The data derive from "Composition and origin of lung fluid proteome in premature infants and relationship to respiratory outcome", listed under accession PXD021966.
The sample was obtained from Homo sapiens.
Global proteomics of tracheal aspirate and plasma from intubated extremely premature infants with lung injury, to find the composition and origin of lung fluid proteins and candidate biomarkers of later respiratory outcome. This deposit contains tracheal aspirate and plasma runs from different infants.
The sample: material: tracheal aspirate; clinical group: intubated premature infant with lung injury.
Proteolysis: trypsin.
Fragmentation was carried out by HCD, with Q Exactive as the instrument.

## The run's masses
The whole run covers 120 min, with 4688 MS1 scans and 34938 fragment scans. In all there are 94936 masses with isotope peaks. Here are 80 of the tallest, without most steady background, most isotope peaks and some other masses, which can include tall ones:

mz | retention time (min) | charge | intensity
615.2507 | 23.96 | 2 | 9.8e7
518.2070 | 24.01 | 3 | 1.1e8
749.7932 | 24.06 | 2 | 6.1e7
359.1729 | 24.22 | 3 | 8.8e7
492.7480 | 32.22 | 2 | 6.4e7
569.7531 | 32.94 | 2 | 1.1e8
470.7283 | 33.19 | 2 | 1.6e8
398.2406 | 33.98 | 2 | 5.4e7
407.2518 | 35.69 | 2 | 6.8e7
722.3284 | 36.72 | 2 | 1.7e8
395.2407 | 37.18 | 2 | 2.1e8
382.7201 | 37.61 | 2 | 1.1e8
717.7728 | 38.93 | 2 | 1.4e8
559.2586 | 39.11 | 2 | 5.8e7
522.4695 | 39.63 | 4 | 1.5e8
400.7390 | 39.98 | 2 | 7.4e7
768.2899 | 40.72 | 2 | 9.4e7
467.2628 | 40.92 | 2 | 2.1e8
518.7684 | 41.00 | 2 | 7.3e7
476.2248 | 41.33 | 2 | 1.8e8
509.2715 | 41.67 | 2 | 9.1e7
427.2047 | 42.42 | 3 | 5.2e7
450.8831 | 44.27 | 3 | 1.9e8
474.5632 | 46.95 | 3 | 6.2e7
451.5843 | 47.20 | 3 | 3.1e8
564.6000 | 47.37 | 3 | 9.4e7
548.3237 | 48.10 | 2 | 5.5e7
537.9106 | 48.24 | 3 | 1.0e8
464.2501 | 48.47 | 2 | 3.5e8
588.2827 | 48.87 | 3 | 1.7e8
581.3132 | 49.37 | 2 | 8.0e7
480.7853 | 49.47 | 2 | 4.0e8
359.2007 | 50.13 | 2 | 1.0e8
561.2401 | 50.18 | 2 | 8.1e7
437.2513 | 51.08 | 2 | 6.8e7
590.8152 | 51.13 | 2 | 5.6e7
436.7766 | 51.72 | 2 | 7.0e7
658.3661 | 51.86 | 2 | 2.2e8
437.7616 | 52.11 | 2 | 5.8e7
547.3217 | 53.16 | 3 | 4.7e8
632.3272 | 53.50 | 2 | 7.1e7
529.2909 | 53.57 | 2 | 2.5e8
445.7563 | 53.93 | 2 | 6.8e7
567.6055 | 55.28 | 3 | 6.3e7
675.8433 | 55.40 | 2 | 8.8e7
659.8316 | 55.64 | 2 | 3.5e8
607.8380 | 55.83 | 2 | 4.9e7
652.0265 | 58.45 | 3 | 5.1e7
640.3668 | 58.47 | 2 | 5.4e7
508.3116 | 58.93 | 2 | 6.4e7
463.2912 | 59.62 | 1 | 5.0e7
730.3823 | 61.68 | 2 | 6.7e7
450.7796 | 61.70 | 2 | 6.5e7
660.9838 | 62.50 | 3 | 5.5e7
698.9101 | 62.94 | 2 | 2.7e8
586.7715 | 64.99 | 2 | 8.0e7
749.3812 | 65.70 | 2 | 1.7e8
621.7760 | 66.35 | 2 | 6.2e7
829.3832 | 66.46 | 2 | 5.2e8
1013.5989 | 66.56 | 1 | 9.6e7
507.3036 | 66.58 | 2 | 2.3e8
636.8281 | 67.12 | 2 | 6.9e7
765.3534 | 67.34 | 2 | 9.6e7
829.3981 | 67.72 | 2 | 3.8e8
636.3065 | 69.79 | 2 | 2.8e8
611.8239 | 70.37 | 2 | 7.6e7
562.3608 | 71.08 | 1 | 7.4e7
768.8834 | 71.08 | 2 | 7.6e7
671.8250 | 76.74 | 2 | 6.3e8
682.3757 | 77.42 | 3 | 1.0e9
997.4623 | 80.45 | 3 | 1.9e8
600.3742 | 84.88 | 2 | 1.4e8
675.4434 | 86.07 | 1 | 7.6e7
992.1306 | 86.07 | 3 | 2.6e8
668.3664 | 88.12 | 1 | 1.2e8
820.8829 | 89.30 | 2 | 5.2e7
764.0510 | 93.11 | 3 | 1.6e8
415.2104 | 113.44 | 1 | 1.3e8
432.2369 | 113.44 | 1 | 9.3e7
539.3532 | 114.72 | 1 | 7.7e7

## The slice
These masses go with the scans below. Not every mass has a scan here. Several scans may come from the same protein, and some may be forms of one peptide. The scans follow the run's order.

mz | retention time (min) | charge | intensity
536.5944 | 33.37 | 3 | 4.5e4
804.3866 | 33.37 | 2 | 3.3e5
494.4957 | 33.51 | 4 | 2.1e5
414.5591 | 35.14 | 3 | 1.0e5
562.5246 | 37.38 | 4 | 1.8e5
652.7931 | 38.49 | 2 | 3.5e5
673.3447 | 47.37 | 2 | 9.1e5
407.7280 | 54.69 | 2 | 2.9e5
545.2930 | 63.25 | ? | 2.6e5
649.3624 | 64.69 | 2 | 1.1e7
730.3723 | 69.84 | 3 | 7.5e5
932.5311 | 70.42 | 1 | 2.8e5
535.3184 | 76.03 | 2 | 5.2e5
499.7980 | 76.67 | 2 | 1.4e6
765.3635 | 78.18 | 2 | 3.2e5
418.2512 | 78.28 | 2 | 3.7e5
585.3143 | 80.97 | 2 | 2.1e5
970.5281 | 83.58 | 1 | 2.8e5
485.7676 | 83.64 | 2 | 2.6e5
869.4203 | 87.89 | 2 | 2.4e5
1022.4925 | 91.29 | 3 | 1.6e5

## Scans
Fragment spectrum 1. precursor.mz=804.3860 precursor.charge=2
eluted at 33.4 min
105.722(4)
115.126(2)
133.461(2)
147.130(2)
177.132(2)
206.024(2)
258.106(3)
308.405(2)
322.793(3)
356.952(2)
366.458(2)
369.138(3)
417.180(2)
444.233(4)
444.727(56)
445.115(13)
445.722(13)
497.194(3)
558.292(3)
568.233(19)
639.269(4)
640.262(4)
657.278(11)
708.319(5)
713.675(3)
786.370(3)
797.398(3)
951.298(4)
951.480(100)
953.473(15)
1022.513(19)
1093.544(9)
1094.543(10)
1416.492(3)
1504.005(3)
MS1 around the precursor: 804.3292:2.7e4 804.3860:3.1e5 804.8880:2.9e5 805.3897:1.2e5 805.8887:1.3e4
Proposed peptides:
#1 EQEQAAPGPAAGGEAPK (probable)
From: Brain acid soluble protein 1 (BASP1, P80723)
Assigned peaks:
b2	258.106
b3-H2O	369.138
b4-H2O	497.194
b5-H2O	568.233
b6-H2O	639.269
b6	657.278
y9	797.398
y11	951.480
y12	1022.513
y13	1093.544
y13 iso1	1094.543

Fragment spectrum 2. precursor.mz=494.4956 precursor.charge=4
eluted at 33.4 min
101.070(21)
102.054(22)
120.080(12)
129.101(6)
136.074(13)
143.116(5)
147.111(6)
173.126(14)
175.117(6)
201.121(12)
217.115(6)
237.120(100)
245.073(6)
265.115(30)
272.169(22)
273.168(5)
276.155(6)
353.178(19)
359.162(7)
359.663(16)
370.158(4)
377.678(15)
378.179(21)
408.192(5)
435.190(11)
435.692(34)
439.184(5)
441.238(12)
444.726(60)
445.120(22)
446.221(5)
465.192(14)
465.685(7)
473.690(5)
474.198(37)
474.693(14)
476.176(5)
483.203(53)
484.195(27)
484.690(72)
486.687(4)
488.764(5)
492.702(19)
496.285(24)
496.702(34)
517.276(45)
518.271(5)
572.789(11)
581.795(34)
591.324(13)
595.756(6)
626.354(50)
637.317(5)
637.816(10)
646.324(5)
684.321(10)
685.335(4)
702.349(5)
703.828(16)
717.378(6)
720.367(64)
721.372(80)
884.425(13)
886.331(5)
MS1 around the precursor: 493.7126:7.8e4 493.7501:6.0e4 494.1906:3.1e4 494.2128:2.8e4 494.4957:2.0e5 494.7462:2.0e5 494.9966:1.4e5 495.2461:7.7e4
Proposed peptides:
#1 QLQAQDEEGGGHVPERPK (probable)
From: Lymphocyte-specific protein 1 (LSP1, P33241)
Assigned peaks:
a1	101.070
imm. E	102.054
y1-H2O	129.101
y1	147.111
b3-NH3	353.178
b4	441.238
y9++	488.764
y10++	517.276
y11-H2O++	572.789
y11++	581.795
y5	626.354
y12-H2O++	637.317
b6	684.321
y13++	703.828

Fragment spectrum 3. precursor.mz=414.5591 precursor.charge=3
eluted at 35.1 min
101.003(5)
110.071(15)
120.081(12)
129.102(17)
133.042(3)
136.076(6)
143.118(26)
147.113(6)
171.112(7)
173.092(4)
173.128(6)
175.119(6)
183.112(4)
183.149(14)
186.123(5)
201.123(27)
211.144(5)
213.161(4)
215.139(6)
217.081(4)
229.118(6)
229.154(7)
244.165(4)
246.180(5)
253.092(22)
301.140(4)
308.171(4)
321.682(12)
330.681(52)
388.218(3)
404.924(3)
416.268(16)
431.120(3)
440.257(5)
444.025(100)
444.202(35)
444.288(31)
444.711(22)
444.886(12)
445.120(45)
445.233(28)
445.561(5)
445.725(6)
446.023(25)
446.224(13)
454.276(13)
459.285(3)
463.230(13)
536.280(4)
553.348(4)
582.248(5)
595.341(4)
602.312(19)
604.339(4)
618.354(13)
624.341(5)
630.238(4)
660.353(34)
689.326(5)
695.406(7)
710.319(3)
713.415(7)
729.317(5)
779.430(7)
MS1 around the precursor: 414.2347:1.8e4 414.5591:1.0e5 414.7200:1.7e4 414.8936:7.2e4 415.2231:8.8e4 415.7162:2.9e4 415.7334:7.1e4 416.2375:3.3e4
Proposed peptides:
#1 DHPLPEVAHVK (probable)
From: Cytochrome c oxidase subunit 4 isoform 1, mitochondrial (COX4I1, P13073)
Assigned peaks:
imm. H	110.071
y1-H2O	129.102
y1	147.113
y2-NH3	229.154
y2	246.180
b2	253.092
y4	454.276
b4	463.230
y5	553.348
b6	689.326
y7	779.430

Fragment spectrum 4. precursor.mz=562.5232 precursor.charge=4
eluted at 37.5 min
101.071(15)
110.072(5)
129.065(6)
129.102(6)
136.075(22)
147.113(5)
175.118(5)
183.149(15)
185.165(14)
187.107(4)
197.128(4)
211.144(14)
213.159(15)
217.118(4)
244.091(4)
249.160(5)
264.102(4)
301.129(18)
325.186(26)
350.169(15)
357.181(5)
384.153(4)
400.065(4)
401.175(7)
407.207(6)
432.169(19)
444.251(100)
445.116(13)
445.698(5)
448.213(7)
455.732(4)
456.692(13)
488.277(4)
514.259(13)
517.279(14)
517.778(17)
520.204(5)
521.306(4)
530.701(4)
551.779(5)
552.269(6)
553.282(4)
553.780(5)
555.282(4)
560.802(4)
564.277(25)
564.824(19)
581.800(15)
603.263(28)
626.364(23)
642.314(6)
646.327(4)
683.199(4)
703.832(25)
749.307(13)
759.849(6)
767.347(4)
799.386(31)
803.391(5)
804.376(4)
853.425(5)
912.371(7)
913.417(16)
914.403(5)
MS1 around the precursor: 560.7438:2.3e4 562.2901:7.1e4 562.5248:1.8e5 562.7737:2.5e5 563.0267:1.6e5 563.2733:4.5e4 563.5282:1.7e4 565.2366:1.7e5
Relative to scan 2, the neutral mass is about 272.11 Da heavier. The peaks in common include scan 2's y1, y5, y10++, y11++ and y13++.
Proposed peptides:
#1 DRQ[Deamidated]LQAQDEEGGGHVPERPK (probable)
From: Lymphocyte-specific protein 1 (LSP1, P33241)
Assigned peaks:
imm. Q	101.071
imm. H	110.072
y1-H2O	129.102
y1	147.113
b6++	357.181
b3-NH3	384.153
b3	401.175
b4	514.259
y10++	517.279
y10++ iso1	517.778
y11++	581.800
y5	626.364
b5	642.314
y12++	646.327
y13++	703.832
y15++	803.391

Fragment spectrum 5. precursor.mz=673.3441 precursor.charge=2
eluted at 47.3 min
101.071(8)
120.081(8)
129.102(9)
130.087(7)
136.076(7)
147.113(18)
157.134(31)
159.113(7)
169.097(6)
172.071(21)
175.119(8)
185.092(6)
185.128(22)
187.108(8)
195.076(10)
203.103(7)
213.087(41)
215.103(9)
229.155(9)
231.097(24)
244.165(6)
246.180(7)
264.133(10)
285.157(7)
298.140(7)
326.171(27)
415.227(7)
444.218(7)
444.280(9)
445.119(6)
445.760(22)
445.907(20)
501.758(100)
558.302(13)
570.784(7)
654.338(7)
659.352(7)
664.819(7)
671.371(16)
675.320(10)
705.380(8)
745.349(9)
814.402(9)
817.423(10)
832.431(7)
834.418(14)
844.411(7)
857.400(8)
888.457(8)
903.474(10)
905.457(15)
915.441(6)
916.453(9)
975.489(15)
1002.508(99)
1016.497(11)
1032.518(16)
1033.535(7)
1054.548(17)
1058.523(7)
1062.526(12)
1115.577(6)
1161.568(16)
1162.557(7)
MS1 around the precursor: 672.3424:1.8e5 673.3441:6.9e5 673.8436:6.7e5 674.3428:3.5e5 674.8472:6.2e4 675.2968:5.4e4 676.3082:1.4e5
Proposed peptides:
#1 ETLPAEQDLTTK (probable)
From: Proteasome subunit alpha type-1 (PSMA1, P25786)
Assigned peaks:
imm. Q	101.071
y1-H2O	129.102
y1-NH3	130.087
y1	147.113
internal PA	169.097
a2	203.103
b2-H2O	213.087
b2	231.097
internal PAE	298.140
b3-H2O	326.171
y4-H2O	444.280
y9++	501.758
y10++	558.302
y6	705.380
y7	834.418
y8	905.457
y9	1002.508

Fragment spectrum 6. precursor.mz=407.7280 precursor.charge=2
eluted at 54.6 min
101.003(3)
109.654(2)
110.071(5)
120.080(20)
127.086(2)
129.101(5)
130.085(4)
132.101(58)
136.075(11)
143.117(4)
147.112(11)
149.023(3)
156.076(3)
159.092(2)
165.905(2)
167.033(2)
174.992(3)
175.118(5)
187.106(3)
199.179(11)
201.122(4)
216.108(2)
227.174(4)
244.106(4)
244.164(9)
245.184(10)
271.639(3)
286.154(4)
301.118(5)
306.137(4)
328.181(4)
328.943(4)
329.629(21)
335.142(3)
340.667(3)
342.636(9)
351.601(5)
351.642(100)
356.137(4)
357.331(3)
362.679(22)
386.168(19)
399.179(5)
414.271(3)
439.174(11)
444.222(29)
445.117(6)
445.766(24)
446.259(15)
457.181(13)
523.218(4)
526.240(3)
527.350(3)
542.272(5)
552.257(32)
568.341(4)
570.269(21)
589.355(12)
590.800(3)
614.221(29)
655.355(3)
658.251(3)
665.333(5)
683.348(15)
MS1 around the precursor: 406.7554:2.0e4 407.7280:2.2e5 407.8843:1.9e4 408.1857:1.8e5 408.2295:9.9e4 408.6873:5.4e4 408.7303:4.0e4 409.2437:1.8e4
Proposed peptides:
#1 MSHTILL (probable)
From: Enhancer of rudimentary homolog (ERH, P84090) (or a close relative)
Assigned peaks:
imm. H	110.071
y1	132.101
y2-H2O	227.174
y2	245.184
b3	356.137
b4-H2O	439.174
b4	457.181
a5	542.272
b5-H2O	552.257
b5	570.269
a6	655.355
b6-H2O	665.333
b6	683.348

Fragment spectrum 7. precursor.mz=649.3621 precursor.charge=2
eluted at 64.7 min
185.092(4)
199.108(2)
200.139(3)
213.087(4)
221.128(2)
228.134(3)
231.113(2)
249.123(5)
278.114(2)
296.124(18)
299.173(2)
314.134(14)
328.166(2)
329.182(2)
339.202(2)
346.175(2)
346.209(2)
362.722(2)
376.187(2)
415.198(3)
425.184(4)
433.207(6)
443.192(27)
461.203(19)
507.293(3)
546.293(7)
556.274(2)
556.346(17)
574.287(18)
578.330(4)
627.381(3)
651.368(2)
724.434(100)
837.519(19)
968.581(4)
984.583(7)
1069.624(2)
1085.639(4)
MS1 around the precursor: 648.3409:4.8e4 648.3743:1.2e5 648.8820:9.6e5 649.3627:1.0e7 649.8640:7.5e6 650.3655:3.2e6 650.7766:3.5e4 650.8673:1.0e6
Proposed peptides:
#1 DPTFIPAPIQAK (secure)
From: Angiotensinogen (AGT, P01019)
Assigned peaks:
a2	185.092
internal PT	199.108
y2-H2O	200.139
b2	213.087
internal TF-CO	221.128
internal TF-H2O	231.113
internal TF	249.123
b3-H2O	296.124
b3	314.134
internal PTF-H2O	328.166
y3-NH3	329.182
internal PIQ	339.202
internal PTF	346.175
y3	346.209
y7++	362.722
a4	433.207
b4-H2O	443.192
b4	461.203
internal PAPIQ	507.293
a5	546.293
b5-H2O	556.274
y5	556.346
b5	574.287
internal PAPIQA	578.330
y6	627.381
y7	724.434
y8	837.519
y9	984.583
y10	1085.639

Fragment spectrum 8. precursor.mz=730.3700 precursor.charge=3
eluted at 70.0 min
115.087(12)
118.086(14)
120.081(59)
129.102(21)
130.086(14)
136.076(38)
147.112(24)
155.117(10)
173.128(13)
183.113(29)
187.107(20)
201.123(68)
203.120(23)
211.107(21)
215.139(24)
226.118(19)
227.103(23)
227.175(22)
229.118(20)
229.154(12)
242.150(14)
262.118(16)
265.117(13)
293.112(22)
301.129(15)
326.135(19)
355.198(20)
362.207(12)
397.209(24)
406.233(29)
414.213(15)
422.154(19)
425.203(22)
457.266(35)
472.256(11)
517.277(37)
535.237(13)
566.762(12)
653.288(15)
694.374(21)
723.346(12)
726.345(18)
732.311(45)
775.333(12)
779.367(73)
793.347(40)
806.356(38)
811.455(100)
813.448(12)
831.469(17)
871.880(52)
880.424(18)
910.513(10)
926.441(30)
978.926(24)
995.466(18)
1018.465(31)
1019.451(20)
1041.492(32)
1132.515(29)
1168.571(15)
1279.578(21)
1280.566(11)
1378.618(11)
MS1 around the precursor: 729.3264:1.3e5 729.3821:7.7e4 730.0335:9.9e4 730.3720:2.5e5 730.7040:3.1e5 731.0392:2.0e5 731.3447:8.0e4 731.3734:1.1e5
Proposed peptides:
#1 YHLYSEPQFNVPEKPELV (probable)
From: Pantetheine hydrolase VNN2 (VNN2, O95498)
Assigned peaks:
y1	118.086
imm. F	120.081
imm. Y	136.076
b2	301.129
internal PEK	355.198
y7++	406.233
b3	414.213
y4	457.266
internal PEKPEL	694.374
b6-H2O	775.333
b6	793.347
y7	811.455
y8	910.513
b8	1018.465
b10	1279.578
b11	1378.618

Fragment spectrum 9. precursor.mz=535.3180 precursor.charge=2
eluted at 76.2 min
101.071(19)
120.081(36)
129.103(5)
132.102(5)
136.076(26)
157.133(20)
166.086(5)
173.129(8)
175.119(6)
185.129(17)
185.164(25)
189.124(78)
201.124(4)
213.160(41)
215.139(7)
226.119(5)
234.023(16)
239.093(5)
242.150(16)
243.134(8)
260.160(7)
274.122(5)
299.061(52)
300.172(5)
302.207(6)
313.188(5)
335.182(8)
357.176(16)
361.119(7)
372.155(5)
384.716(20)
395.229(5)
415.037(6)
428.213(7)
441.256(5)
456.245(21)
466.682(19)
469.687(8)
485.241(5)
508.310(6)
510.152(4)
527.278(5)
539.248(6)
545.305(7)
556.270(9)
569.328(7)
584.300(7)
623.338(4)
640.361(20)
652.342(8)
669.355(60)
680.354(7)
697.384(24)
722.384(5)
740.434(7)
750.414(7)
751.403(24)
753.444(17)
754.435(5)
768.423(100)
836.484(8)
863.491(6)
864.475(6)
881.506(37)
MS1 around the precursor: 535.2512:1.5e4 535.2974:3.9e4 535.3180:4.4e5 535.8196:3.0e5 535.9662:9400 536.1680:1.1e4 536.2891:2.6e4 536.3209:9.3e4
Proposed peptides:
#1 ALQDQLVLVA (secure)
From: Angiotensinogen (AGT, P01019)
Assigned peaks:
imm. Q	101.071
a2	157.133
b2	185.129
internal LV-CO	185.164
y2	189.124
internal LV	213.160
internal LQ	242.150
y3	302.207
b3	313.188
internal LQD	357.176
b4	428.213
internal DQLV	456.245
b5-NH3	539.248
b5	556.270
b6	669.355
a7	740.434
b7-H2O	750.414
b7-NH3	751.403
b7	768.423
b8-H2O	863.491
b8-NH3	864.475
b8	881.506

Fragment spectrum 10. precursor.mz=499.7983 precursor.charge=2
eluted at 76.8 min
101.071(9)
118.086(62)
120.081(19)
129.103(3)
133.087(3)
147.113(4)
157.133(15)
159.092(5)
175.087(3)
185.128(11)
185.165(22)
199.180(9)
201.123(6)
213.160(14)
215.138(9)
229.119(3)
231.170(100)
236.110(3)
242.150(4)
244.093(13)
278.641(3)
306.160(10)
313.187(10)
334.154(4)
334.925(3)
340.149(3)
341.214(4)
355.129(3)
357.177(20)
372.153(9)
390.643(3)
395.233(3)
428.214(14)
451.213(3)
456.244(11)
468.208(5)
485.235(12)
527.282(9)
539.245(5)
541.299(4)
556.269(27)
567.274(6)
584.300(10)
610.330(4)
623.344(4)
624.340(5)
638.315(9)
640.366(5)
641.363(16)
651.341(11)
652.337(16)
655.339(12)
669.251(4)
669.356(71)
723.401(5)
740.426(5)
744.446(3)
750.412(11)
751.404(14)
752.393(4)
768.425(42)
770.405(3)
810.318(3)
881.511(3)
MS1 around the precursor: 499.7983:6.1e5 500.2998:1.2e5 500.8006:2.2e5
Relative to scan 9, the neutral mass is about 71.04 Da lighter. The peaks in common include that scan's b2, b3, b4, b5, b6, b7 and b8. Moved by the same mass: that scan's y2 to 118.086 (y1 here), y3 to 231.170 (y2 here).
Proposed peptides:
#1 ALQDQLVLV (secure)
From: Angiotensinogen (AGT, P01019)
Assigned peaks:
imm. Q	101.071
y1	118.086
a2	157.133
b2	185.128
y2-H2O	213.160
y2	231.170
internal LQ	242.150
internal QD	244.093
b3	313.187
internal LQD	357.177
internal QDQ	372.153
b4	428.214
internal DQLV	456.244
internal LQDQ	485.235
b5-NH3	539.245
b5	556.269
a6	641.363
b6-H2O	651.341
b6	669.356
a7	740.426
b7-H2O	750.412
b7-NH3	751.404
b7	768.425
b8	881.511

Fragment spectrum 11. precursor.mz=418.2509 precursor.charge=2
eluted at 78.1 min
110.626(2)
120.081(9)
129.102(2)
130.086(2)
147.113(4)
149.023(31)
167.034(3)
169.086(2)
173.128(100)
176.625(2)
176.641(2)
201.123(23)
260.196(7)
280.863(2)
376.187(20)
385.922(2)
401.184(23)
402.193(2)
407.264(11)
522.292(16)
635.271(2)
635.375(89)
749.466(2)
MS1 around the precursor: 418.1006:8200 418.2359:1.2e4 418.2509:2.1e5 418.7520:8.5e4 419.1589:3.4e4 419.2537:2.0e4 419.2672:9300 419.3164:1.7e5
Proposed peptides:
#1 SLLDFLK (favoured)
#2 SLDIFIK (outside chance)
More than one sequence is compatible with the scan.
From: Tyrosine-protein kinase HCK (HCK, P08631) (or a close relative), if the peptide is right
Assigned peaks for the first candidate:
imm. F	120.081
y1-H2O	129.102
y1-NH3	130.086
y1	147.113
a2	173.128
b2	201.123
y2	260.196
internal LDF	376.187
y3	407.264
y4	522.292
y5	635.375

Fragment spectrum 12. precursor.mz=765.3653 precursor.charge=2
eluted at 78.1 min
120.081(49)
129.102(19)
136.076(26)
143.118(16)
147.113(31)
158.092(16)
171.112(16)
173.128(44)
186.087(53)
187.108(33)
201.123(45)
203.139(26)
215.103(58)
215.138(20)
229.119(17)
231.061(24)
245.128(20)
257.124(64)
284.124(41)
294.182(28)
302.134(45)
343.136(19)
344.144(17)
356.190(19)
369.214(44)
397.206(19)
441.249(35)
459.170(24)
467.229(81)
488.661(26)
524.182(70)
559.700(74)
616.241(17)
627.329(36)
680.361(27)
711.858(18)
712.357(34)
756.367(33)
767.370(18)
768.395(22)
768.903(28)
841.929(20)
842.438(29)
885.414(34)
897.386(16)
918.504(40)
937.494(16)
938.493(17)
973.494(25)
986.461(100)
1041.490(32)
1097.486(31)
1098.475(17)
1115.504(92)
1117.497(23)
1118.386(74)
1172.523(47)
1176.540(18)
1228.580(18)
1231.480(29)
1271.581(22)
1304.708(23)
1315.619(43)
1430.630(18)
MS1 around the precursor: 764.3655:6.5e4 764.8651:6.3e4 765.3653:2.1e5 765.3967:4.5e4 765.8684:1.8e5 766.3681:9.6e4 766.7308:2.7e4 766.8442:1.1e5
Proposed peptides:
#1 VDSLETEEWFFK (secure)
From: Tyrosine-protein kinase HCK (HCK, P08631)
Assigned peaks:
imm. F	120.081
y1-H2O	129.102
y1	147.113
a2	187.108
b2	215.103
b3-H2O	284.124
y2	294.182
b3	302.134
b4-H2O	397.206
y3	441.249
y4	627.329
y5	756.367
y6	885.414
y7	986.461
y8-H2O	1097.486
y8-NH3	1098.475
y8	1115.504
y9	1228.580
y10	1315.619

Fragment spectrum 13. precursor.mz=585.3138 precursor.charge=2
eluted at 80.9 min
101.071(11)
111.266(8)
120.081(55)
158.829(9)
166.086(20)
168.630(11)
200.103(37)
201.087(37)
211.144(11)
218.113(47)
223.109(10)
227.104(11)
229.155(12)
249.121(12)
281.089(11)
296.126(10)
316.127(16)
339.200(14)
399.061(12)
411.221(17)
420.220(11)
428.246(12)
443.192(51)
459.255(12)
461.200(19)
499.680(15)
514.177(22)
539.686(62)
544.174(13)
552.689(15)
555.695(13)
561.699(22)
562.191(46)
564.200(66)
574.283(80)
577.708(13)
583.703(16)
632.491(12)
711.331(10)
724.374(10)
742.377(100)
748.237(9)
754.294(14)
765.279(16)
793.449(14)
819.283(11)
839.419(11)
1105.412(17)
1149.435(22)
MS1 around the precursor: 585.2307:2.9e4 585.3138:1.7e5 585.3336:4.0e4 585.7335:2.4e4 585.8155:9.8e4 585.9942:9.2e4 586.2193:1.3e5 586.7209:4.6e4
Compared with scan 7, the neutral mass is about 128.10 Da lighter. Shared peaks include that scan's b4 and b5. Moved by the same mass: scan 7's y3 to 218.113 (y2 here), y5 to 428.246 (y4 here).
Proposed peptides:
#1 DPTFIPAPIQA (secure)
From: Angiotensinogen (AGT, P01019)
Assigned peaks:
imm. Q	101.071
imm. F	120.081
y2-H2O	200.103
y2-NH3	201.087
internal IP	211.144
y2	218.113
internal TF	249.121
b3-H2O	296.126
internal PIQ	339.200
y4-NH3	411.221
y4	428.246
b4-H2O	443.192
internal PTFI	459.255
b4	461.200
b5	574.283
b7-H2O	724.374
b7	742.377
b8	839.419

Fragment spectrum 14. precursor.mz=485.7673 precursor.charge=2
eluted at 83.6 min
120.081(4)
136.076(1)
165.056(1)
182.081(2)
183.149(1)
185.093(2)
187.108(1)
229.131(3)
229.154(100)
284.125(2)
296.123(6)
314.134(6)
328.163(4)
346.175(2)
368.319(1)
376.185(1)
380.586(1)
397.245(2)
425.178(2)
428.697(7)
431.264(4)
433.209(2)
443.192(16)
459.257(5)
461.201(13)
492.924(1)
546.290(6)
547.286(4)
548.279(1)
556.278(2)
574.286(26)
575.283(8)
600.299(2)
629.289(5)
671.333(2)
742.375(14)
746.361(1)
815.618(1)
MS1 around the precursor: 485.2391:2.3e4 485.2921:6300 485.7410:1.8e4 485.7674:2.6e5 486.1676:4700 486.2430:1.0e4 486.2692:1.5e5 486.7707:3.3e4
Against scan 13, the neutral mass is about 199.09 Da lighter. Shared peaks include scan 13's b4, b5 and b7. Moved by the same mass: scan 13's y4 to 229.154 (y2 here).
Proposed peptides:
#1 DPTFIPAPI (secure)
From: Angiotensinogen (AGT, P01019)
Assigned peaks:
imm. F	120.081
a2	185.093
y2	229.154
b3-H2O	296.123
b3	314.134
internal PTF-H2O	328.163
internal PTF	346.175
y4	397.245
a4	433.209
b4-H2O	443.192
internal PTFI	459.257
b4	461.201
a5	546.290
b5-H2O	556.278
b5	574.286
b6	671.333
b7	742.375

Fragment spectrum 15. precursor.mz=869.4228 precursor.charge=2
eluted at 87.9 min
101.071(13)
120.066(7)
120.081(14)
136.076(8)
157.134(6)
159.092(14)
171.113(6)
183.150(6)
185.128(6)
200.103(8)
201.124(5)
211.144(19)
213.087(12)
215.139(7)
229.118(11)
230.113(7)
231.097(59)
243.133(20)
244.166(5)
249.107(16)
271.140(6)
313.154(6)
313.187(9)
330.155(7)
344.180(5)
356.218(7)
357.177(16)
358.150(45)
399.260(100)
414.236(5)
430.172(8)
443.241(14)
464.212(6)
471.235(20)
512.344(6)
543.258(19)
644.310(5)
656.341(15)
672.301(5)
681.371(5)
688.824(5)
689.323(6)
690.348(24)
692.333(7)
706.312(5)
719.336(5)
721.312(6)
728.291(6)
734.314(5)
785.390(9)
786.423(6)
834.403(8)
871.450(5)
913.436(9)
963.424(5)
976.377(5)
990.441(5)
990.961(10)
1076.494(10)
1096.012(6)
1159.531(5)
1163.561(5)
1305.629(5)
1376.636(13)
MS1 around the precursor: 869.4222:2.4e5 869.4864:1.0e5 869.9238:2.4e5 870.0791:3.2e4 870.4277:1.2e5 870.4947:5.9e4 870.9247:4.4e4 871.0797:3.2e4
Proposed peptides:
#1 IDQWLEQYTQAIET (secure)
From: Lymphocyte-specific protein 1 (LSP1, P33241)
Assigned peaks:
imm. Q	101.071
y1	120.066
imm. Y	136.076
imm. W	159.092
a2	201.124
b2	229.118
y2-H2O	231.097
y2	249.107
internal QAI	313.187
y3-H2O	344.180
b3	357.177
internal TQAI	414.236
internal DQW	430.172
internal YTQA	464.212
b4	543.258
b5	656.341
b6	785.390
b7	913.436
b8	1076.494
b9-H2O	1159.531
b10	1305.629
b11	1376.636

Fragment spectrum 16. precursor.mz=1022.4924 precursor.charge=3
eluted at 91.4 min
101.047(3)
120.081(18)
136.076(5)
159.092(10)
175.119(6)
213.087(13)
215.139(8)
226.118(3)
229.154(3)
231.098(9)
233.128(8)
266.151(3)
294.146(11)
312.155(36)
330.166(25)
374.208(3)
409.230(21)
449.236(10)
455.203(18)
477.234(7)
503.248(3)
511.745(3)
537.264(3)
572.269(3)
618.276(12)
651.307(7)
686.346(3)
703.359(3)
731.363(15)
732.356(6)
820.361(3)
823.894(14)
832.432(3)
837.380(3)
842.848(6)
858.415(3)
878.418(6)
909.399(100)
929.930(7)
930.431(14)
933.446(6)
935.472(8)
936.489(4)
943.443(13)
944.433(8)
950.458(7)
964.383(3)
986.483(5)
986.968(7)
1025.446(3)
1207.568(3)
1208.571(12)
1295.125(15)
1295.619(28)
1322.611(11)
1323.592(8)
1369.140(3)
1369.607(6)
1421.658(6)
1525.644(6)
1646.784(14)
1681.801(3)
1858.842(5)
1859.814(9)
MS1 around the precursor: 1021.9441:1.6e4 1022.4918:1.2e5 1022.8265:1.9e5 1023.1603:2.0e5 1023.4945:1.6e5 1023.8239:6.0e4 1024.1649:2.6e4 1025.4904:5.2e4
Proposed peptides:
#1 ETVFPYLEDIPDPQVNWIPC[Carbamidomethyl]QDPHR (secure)
From: Pantetheine hydrolase VNN2 (VNN2, O95498)
Assigned peaks:
imm. F	120.081
imm. Y	136.076
imm. W	159.092
y1	175.119
b2-H2O	213.087
internal PQ	226.118
b2	231.098
b3-H2O	312.155
b3	330.166
internal PYL	374.208
y3	409.230
a4	449.236
y7++	455.203
b4	477.234
internal PYLE	503.248
y8++	511.745
internal PDPQV	537.264
internal PYLED	618.276
internal PDPQVN	651.307
internal PYLEDI	731.363
y13++	823.894
b7-H2O	832.432
y7	909.399
y15++	929.930
y15++ iso1	930.431
y16++	986.483
y9	1208.571
y21++	1295.125
y21++ iso1	1295.619
y10	1322.611
y11	1421.658
y13	1646.784

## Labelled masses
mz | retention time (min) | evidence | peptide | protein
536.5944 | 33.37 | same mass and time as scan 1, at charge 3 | EQEQAAPGPAAGGEAPK | BASP1
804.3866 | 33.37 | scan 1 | EQEQAAPGPAAGGEAPK | BASP1
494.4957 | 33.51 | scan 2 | QLQAQDEEGGGHVPERPK | LSP1
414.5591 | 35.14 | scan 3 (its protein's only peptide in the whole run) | DHPLPEVAHVK | COX4I1 (rests on one peptide)
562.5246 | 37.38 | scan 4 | DRQ[Deamidated]LQAQDEEGGGHVPERPK | LSP1
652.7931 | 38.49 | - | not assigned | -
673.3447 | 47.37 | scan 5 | ETLPAEQDLTTK | PSMA1
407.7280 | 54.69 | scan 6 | MSHTILL | ERH (or a close relative)
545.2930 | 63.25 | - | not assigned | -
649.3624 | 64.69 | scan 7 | DPTFIPAPIQAK | AGT
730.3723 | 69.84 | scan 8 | YHLYSEPQFNVPEKPELV | VNN2
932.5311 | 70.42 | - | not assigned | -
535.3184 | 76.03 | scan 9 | ALQDQLVLVA | AGT
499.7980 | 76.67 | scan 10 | ALQDQLVLV | AGT
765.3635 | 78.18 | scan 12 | VDSLETEEWFFK | HCK
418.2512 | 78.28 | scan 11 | SLLDFLK (uncertain) | HCK (or a close relative), if the peptide is right
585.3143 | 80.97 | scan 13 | DPTFIPAPIQA | AGT
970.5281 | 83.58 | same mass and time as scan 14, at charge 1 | DPTFIPAPI | AGT
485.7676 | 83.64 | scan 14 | DPTFIPAPI | AGT
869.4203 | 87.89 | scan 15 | IDQWLEQYTQAIET | LSP1
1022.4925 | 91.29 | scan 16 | ETVFPYLEDIPDPQVNWIPC[Carbamidomethyl]QDPHR | VNN2

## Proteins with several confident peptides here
- Scans 2, 4 and 15: 3 peptides of Lymphocyte-specific protein 1 (LSP1, P33241). These scans cover residues 41-60 and 227-240 of its 339 residues.
- Scans 7, 9, 10, 13 and 14: 5 peptides of Angiotensinogen (AGT, P01019). These scans cover residues 55-66 and 74-83 of its 476 residues.
- Scans 8 and 16: 2 peptides of Pantetheine hydrolase VNN2 (VNN2, O95498). These scans cover residues 91-115 and 180-197 of its 520 residues.